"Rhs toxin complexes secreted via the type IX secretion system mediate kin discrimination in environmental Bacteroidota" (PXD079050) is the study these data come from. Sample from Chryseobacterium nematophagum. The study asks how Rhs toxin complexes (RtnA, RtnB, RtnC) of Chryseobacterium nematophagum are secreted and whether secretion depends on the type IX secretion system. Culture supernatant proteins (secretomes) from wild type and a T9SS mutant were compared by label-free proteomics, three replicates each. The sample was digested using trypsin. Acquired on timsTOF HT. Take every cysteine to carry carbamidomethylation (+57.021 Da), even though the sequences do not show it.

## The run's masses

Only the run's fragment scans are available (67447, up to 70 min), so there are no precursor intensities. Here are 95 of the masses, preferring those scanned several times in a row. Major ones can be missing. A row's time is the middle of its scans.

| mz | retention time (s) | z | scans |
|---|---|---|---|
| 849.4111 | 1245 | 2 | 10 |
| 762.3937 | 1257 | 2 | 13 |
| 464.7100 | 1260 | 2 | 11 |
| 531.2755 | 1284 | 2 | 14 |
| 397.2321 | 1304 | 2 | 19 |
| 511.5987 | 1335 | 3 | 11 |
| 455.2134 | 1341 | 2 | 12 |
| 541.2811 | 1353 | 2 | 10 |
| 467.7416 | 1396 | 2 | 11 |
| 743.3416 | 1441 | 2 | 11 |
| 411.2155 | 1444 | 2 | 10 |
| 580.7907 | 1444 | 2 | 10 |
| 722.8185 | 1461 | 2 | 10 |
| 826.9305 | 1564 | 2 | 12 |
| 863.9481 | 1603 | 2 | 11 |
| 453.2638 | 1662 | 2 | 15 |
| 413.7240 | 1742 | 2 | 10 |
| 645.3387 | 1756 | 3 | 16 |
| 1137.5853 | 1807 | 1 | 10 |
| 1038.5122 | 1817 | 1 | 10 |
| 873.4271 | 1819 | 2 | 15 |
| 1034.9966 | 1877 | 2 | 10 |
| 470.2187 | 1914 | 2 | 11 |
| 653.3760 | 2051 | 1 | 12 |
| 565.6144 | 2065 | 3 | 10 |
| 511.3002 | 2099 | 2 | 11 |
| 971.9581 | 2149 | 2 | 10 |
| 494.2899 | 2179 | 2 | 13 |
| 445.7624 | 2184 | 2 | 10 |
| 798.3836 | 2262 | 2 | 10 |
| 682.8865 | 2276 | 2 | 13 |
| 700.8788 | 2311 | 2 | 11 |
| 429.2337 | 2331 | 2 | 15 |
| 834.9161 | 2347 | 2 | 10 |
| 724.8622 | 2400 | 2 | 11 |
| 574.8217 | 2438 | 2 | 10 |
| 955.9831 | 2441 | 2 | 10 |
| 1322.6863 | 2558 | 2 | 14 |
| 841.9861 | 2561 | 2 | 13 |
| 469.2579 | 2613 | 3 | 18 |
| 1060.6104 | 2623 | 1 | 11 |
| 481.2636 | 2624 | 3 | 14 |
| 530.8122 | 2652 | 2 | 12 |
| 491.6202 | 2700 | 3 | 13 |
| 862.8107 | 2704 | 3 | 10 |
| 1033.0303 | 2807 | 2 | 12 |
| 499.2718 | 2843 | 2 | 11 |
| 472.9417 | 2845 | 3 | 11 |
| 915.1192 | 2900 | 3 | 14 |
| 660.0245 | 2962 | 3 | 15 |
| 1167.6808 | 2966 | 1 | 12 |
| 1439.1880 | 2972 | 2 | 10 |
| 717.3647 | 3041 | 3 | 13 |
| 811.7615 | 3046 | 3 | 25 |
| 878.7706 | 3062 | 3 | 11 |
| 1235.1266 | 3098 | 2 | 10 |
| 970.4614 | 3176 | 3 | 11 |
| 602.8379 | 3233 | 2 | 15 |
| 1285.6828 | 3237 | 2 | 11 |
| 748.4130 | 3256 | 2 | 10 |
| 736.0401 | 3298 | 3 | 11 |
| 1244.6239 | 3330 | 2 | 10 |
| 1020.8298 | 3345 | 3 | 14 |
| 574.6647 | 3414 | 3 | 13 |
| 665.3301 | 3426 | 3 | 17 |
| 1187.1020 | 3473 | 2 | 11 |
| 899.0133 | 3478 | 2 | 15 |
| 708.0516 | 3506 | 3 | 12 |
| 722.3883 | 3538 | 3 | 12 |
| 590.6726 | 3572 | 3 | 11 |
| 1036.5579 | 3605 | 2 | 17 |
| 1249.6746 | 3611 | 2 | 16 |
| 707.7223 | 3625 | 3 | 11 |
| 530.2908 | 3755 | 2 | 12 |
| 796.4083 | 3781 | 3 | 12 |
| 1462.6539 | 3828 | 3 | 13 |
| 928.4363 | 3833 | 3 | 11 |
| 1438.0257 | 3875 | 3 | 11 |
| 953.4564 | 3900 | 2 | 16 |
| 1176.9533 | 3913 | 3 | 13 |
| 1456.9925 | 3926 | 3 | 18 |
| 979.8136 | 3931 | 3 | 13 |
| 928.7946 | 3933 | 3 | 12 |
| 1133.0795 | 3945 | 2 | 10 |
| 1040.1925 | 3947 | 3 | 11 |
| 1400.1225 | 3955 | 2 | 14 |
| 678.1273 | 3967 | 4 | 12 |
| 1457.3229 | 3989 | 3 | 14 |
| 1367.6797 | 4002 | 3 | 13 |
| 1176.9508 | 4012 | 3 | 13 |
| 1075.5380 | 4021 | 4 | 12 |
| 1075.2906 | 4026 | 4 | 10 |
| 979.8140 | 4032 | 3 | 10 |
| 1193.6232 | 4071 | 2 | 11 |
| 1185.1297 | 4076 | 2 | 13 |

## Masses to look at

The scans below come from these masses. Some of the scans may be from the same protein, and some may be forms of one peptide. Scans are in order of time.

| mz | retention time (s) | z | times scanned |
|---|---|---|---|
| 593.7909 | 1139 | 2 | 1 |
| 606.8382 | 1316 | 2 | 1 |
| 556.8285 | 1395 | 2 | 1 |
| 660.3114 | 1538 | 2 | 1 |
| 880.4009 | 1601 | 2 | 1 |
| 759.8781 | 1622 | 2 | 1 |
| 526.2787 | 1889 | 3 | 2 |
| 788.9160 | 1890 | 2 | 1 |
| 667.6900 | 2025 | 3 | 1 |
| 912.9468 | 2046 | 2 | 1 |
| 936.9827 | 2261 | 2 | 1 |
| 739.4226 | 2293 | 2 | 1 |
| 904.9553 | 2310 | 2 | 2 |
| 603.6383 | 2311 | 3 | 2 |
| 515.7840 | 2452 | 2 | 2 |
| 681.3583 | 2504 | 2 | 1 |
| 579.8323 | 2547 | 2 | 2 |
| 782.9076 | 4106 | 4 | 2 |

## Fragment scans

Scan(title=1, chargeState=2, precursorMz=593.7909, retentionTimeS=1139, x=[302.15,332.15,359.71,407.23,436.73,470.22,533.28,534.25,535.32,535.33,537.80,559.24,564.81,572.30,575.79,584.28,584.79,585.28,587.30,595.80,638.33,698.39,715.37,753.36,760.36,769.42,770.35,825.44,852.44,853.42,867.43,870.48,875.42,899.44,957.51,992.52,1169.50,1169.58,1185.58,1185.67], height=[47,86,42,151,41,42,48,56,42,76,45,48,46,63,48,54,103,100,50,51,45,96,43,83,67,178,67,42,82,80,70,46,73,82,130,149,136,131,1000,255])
Rank 1: DNSTAYKPYK (confidence 99%)
Annotated peaks:
769.42: y6
407.23: y3
957.51: y8
584.79: prec-18^2+
585.28: prec-17^2+
698.39: y5
870.48: y7
535.32: y4

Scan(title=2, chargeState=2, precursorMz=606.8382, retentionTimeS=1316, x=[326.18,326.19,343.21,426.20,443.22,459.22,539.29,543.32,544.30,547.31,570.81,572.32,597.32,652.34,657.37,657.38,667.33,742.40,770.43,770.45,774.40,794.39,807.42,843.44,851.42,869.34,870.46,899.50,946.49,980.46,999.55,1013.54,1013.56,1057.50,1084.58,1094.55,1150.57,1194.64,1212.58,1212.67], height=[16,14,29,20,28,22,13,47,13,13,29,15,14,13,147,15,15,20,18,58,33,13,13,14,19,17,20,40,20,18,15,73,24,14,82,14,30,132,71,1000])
Rank 1: KANEINSIPAR (confidence 99%)
Annotated peaks:
1212.67: prec
657.37: y6
1084.58: y10
1013.54: y9
770.45: y7
543.32: y5
899.50: y8
343.21: y3
443.22: b4
870.46: b8
426.20: b4-17
539.29: b5-17
652.34: b6-18

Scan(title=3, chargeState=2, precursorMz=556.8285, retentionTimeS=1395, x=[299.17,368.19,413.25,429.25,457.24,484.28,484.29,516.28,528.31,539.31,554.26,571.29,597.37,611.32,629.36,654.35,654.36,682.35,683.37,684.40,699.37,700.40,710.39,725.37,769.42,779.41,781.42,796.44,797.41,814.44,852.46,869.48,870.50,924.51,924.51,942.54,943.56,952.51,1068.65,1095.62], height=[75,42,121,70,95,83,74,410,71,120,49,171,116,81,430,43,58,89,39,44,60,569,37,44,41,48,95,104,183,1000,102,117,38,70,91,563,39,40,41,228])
Rank 1: none found

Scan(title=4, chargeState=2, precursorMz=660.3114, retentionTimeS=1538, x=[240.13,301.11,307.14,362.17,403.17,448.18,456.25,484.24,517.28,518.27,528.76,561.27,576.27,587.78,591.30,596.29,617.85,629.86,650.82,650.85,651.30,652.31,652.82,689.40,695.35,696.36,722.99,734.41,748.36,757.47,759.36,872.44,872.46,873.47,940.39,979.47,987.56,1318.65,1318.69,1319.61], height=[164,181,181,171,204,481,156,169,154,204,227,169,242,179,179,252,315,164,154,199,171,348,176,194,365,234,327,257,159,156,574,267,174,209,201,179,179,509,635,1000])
Rank 1: NADFIVM[Oxidation]GSHGR (confidence 90%)
Annotated peaks:
1319.61: prec
759.36: y7
448.18: b4
872.44: y8
596.29: y6-64
301.11: b3
651.30: prec-18^2+
561.27: b5

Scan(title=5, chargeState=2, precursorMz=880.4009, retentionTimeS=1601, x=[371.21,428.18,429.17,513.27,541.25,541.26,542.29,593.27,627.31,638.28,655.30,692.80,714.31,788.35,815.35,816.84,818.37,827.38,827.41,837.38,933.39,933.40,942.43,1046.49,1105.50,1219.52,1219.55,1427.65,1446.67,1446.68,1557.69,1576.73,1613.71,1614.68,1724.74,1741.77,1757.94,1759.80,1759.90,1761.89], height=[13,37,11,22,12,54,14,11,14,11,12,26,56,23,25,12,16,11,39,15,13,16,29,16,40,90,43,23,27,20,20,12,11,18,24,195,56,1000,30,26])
Rank 1: SPENINYDLNNDSHK (confidence 99%)
Annotated peaks:
1759.80: prec
1219.52: y10
714.31: y6
541.26: b5
1105.50: y9
827.41: y7
428.18: b4
942.43: y8
1446.67: y12
788.35: y13^2+
513.27: a5
1557.69: y13-18
933.40: b8
1046.49: b9
818.37: b7
627.31: a6
371.21: y3
655.30: b6
1613.71: b14
638.28: b6-17

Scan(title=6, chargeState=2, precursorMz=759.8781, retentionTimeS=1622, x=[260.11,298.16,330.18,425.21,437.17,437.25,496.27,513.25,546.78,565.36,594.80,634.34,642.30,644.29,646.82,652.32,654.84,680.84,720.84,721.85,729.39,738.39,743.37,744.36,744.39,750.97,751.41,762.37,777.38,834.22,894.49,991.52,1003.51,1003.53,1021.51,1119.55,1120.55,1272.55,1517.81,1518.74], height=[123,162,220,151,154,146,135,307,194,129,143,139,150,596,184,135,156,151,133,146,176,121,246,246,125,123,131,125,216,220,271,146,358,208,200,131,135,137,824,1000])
Rank 1: SKNADFIVMGSHGR (confidence 90%)
Annotated peaks:
644.29: y6
1003.51: y9
513.25: y5
743.37: y7
330.18: b3
652.32: y12^2+

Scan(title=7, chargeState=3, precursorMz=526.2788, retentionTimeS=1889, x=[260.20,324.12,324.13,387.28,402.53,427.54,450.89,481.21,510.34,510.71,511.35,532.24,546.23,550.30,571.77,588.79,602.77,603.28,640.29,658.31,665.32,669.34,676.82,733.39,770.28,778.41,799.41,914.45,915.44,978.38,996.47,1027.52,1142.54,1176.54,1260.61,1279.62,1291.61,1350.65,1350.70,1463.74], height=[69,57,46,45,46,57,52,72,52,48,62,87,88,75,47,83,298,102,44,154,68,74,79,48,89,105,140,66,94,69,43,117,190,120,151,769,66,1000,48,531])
Rank 1: IIAHDIDCEHLLK (confidence 99%)
Annotated peaks:
1350.65: y11
1279.62: y10
1463.74: y12
602.77: b10^2+
1142.54: y9
799.41: y6
1027.52: y8
778.41: b7
550.30: b5
481.21: int. HDID
260.20: y2
914.45: y7
510.34: y4
571.77: y9^2+

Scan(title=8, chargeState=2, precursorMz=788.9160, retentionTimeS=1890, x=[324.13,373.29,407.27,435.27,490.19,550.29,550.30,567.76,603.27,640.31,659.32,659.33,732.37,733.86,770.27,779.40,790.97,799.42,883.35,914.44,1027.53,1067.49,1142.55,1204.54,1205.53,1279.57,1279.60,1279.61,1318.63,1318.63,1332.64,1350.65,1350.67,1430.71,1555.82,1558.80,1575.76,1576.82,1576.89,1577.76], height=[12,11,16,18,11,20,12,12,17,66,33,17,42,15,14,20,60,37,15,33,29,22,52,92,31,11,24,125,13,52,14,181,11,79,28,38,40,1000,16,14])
Same neutral mass as scan 7, in a different charge state and at about the same time. Recurring here: scan 7's b5, y6, y7, y8, y9, y10 and y11.
Rank 1: IIAHDIDCEHLLK (confidence 99%)
Annotated peaks:
1576.82: prec
1350.65: y11
1279.61: y10
1204.54: b10
1430.71: b12
640.31: y10^2+
1142.55: y9
732.37: y12^2+
799.42: y6
659.32: b11^2+
914.44: y7
1027.53: y8
1067.49: b9
435.27: b4
1332.64: y11-18
550.30: b5
373.29: y3

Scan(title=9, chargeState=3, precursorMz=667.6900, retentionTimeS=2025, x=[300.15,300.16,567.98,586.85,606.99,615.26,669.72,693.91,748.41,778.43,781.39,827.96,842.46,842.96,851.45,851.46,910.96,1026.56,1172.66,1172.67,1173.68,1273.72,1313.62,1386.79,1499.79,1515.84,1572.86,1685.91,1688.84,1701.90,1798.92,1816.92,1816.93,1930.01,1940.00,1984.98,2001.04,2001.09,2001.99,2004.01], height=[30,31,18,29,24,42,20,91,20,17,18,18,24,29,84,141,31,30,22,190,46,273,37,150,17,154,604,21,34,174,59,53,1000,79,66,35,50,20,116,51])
Rank 1: ALDEGEITPSRLEESVKK (confidence 90%)
Annotated peaks:
1816.93: y16
1572.86: y14
1273.72: y11
1172.67: y10
1701.90: y15
1515.84: y13
1386.79: y12
693.91: y12^2+
851.45: y15^2+
1930.01: y17
1798.92: y16-18
615.26: b6
300.16: b3
842.96: y15-17^2+
842.46: y15-18^2+
567.98: y15^3+
778.43: y14-17^2+

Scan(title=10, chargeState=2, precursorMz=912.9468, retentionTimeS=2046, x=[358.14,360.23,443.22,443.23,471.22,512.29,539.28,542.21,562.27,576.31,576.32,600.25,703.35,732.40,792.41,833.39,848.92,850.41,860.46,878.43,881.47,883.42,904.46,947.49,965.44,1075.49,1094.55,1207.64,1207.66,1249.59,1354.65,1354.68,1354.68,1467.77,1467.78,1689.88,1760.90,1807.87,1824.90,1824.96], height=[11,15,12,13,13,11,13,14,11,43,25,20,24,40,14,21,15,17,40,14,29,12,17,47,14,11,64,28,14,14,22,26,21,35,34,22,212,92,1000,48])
Rank 1: AGNDIM[Oxidation]LFSQGVSEGKR (confidence 99%)
Annotated peaks:
1824.90: prec
1094.55: y10
947.49: y9
576.31: y5
732.40: y7
860.46: y8
1467.77: y13
1207.64: y11
1354.68: y12
600.25: b6-18
848.92: y15^2+
360.23: y3
1249.59: b12
965.44: b9
471.22: b5
443.22: a5
1075.49: b10-18
358.14: b4

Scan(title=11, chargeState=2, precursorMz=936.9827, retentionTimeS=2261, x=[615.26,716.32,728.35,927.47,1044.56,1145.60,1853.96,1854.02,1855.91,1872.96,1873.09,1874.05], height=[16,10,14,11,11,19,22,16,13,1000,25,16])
Rank 1: ALDEGEITPSRLEESVK (confidence 60%)
Annotated peaks:
1872.96: prec
1145.60: y10
615.26: b6
728.35: b7
1044.56: y9

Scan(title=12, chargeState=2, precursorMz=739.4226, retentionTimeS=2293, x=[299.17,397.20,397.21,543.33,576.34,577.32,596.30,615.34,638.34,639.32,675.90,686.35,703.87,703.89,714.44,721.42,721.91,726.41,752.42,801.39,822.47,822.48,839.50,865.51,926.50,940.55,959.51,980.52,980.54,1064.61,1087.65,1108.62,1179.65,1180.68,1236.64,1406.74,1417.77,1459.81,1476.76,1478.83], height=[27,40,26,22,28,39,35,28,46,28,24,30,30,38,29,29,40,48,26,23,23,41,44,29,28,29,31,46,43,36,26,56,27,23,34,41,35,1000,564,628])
Rank 1: QGIAKDIILEYSK (confidence 90%)
Annotated peaks:
1108.62: y9
726.41: b7
980.52: y8
839.50: b8
397.20: y3
1064.61: b10-17
596.30: b6-17
865.51: y7
639.32: y5
1179.65: y10
299.17: b3
752.42: y6
822.47: b8-17

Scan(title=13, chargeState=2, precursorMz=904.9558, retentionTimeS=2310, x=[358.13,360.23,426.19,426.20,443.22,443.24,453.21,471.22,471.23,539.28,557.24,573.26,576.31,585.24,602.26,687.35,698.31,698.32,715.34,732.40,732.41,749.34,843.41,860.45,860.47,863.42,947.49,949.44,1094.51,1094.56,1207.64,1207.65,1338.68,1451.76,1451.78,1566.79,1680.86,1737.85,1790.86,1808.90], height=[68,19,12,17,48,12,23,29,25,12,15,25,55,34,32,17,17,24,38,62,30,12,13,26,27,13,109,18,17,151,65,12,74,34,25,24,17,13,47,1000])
Compared with scan 10, the neutral mass is about 15.98 Da lighter. Recurring here: that scan's b5, y3, y5, y7, y8, y9, y10 and y11. Shifted by that mass: scan 10's b9 to 949.44, y12 to 1338.68, y13 to 1451.76.
Rank 1: AGNDIMLFSQGVSEGKR (confidence 99%)
Annotated peaks:
1808.90: prec
1094.56: y10
947.49: y9
1338.68: y12
358.13: b4
1207.64: y11
732.40: y7
576.31: y5
443.22: a5
715.34: b7
585.24: b6-17
1451.76: y13
602.26: b6
471.22: b5
860.45: y8
698.32: b7-17
1566.79: y14
453.21: b5-18
360.23: y3
949.44: b9
1680.86: y15
687.35: a7
1737.85: y16

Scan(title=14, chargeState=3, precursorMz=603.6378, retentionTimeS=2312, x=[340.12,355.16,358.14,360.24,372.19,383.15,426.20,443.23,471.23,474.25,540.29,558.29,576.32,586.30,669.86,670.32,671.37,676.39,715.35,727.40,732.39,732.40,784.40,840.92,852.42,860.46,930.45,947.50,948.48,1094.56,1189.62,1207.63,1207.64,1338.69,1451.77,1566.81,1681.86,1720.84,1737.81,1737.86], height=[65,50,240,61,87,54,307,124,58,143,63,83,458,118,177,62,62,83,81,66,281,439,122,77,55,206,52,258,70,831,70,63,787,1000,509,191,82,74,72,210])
Same neutral mass as scan 13, at another charge and at about the same time. Recurring here: that scan's y8, y9, y10, y11, y12, y13, y14 and y16.
Rank 1: AGNDIMLFSQGVSEGKR (confidence 99%)
Annotated peaks:
1338.69: y12
1094.56: y10
1207.64: y11
1451.77: y13
576.32: y5
732.40: y7
947.50: y9
358.14: b4
1737.86: y16
860.46: y8
1566.81: y14
669.86: y12^2+
474.25: y9^2+
443.23: a5
715.35: b7
840.92: y15^2+
1720.84: y16-17
1189.62: y11-18
340.12: b4-18
360.24: y3
471.23: b5

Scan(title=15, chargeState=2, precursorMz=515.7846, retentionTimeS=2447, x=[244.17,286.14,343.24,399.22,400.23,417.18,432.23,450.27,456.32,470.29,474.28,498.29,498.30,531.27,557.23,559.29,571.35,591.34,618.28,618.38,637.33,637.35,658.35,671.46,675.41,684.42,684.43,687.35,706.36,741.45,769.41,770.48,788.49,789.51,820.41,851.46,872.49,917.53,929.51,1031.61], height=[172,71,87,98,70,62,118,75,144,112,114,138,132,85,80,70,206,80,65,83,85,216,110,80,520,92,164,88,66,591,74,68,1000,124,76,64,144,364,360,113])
Rank 1: TGMGIDLVPK (confidence 99%)
Annotated peaks:
741.45: y7
929.51: y9
571.35: y5
244.17: y2
684.43: y6
872.49: y8
456.32: y4
343.24: y3
286.14: int. GID
417.18: int. MGID

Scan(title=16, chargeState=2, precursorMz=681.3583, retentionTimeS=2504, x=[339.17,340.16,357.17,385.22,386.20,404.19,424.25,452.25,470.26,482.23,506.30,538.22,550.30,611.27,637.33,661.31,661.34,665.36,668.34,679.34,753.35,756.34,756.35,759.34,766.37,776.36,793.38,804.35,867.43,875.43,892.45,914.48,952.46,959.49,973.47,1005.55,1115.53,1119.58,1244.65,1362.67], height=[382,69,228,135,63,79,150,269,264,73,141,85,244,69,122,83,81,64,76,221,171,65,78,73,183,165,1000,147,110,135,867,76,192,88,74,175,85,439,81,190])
Rank 1: EINLVNEFQQK (confidence 99%)
Annotated peaks:
793.38: y6
892.45: y7
1119.58: y9
339.17: b3-18
452.25: b4-18
470.26: b4
550.30: y4
357.17: b3
679.34: y5
1005.55: y8
776.36: y6-17
875.43: y7-17
385.22: y3-18
959.49: b8
661.34: y5-18
404.19: int. FQQ
665.36: b6-18
386.20: y3-17

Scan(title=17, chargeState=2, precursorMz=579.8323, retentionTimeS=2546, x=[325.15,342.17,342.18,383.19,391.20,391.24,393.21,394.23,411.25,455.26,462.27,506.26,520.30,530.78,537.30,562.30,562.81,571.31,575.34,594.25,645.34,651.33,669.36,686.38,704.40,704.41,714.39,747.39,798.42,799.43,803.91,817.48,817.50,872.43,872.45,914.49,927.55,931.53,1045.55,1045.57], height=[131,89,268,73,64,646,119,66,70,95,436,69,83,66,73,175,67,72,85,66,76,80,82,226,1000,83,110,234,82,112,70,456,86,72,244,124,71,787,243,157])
Rank 1: LNNIELAPFK (confidence 99%)
Annotated peaks:
704.40: y6
931.53: y8
391.24: y3
817.48: y7
462.27: y4
342.18: b3
686.38: y6-18
1045.57: y9
325.15: b3-17
914.49: y8-17
455.26: b4
571.31: prec-17^2+

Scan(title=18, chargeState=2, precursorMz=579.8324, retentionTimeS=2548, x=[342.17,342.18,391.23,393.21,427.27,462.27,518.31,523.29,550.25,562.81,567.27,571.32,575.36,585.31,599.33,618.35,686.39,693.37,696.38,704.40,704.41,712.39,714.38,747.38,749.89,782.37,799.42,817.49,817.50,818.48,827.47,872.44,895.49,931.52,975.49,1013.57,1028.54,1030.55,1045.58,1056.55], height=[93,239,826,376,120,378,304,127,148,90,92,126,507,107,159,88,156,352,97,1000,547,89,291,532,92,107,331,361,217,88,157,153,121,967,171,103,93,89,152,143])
Same precursor as scan 17 and at about the same time. Recurring here: scan 17's b3, y3, y4, y6, y7, y8 and y9.
Rank 1: LNNIELAPFK (confidence 99%)
Annotated peaks:
704.40: y6
931.52: y8
391.23: y3
575.36: y5
462.27: y4
817.49: y7
342.18: b3
686.39: y6-18
1045.58: y9
523.29: y9^2+
571.32: prec-17^2+
1028.54: y9-17
567.27: b5-17

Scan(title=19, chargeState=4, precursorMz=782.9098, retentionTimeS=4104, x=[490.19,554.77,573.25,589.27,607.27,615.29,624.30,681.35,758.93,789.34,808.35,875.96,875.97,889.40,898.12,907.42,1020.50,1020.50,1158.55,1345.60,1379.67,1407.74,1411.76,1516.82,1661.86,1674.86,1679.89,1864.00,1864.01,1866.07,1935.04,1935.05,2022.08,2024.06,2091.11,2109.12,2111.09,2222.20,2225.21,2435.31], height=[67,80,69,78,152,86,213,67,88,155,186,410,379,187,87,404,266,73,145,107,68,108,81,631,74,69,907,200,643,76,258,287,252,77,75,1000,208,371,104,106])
Rank 1: SFGSEVSNVISSALAYSNGLQDHHILAAIK (confidence 90%)
Annotated peaks:
2109.12: y20
1679.89: y15
1864.01: y17
1516.82: y14
875.96: y16^2+
907.42: b9
2222.20: y21
1935.05: y18
1020.50: b10
2022.08: y19
889.40: b9-18
808.35: b8
607.27: b6
2435.31: y23
589.27: b6-18
2091.11: y20-18
490.19: b5-18

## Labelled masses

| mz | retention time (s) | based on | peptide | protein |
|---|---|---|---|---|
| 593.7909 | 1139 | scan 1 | DNSTAYKPYK | beta-N-acetylhexosaminidase (A0A3M7LEE3) |
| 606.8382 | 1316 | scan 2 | KANEINSIPAR | beta-N-acetylhexosaminidase (A0A3M7LEE3) |
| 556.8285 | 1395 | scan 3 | unlabelled | - |
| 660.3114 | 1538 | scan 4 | NADFIVM[Oxidation]GSHGR | Universal stress protein (A0A3M7L8Y3) |
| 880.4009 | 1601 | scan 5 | SPENINYDLNNDSHK | beta-N-acetylhexosaminidase (A0A3M7LEE3) |
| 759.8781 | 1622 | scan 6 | SKNADFIVMGSHGR | Universal stress protein (A0A3M7L8Y3) |
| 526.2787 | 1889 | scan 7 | IIAHDIDCEHLLK | Universal stress protein (A0A3M7L8Y3) |
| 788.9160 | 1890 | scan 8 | IIAHDIDCEHLLK | Universal stress protein (A0A3M7L8Y3) |
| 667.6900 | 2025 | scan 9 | ALDEGEITPSRLEESVKK | beta-N-acetylhexosaminidase (A0A3M7LEE3) |
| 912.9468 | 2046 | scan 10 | AGNDIM[Oxidation]LFSQGVSEGKR | beta-N-acetylhexosaminidase (A0A3M7LEE3) |
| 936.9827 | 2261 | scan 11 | ALDEGEITPSRLEESVK (uncertain) | beta-N-acetylhexosaminidase (A0A3M7LEE3), if the peptide is right |
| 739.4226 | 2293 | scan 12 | QGIAKDIILEYSK | Universal stress protein (A0A3M7L8Y3) |
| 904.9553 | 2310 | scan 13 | AGNDIMLFSQGVSEGKR | beta-N-acetylhexosaminidase (A0A3M7LEE3) |
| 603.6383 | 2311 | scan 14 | AGNDIMLFSQGVSEGKR | beta-N-acetylhexosaminidase (A0A3M7LEE3) |
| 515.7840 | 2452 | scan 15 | TGMGIDLVPK | beta-N-acetylhexosaminidase (A0A3M7LEE3) |
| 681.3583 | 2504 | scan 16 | EINLVNEFQQK | beta-N-acetylhexosaminidase (A0A3M7LEE3) |
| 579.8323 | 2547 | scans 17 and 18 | LNNIELAPFK | beta-N-acetylhexosaminidase (A0A3M7LEE3) |
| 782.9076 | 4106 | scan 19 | SFGSEVSNVISSALAYSNGLQDHHILAAIK | beta-N-acetylhexosaminidase (A0A3M7LEE3) |

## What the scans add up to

- Scans 1, 2, 5, 9, 10, 13, 14, 15, 16, 17, 18 and 19: 9 peptides of beta-N-acetylhexosaminidase (D1632_04390, A0A3M7LEE3). These scans cover residues 95-105, 184-213, 239-248, 323-339, 344-361, 378-392, 445-455, 465-474 and 552-561 of its 578 residues. Scan 11 may belong here too.
- Scans 4, 6, 7, 8 and 12: 4 peptides of Universal stress protein (D1631_06510, A0A3M7L8Y3). These scans cover residues 76-115 of its 145 residues.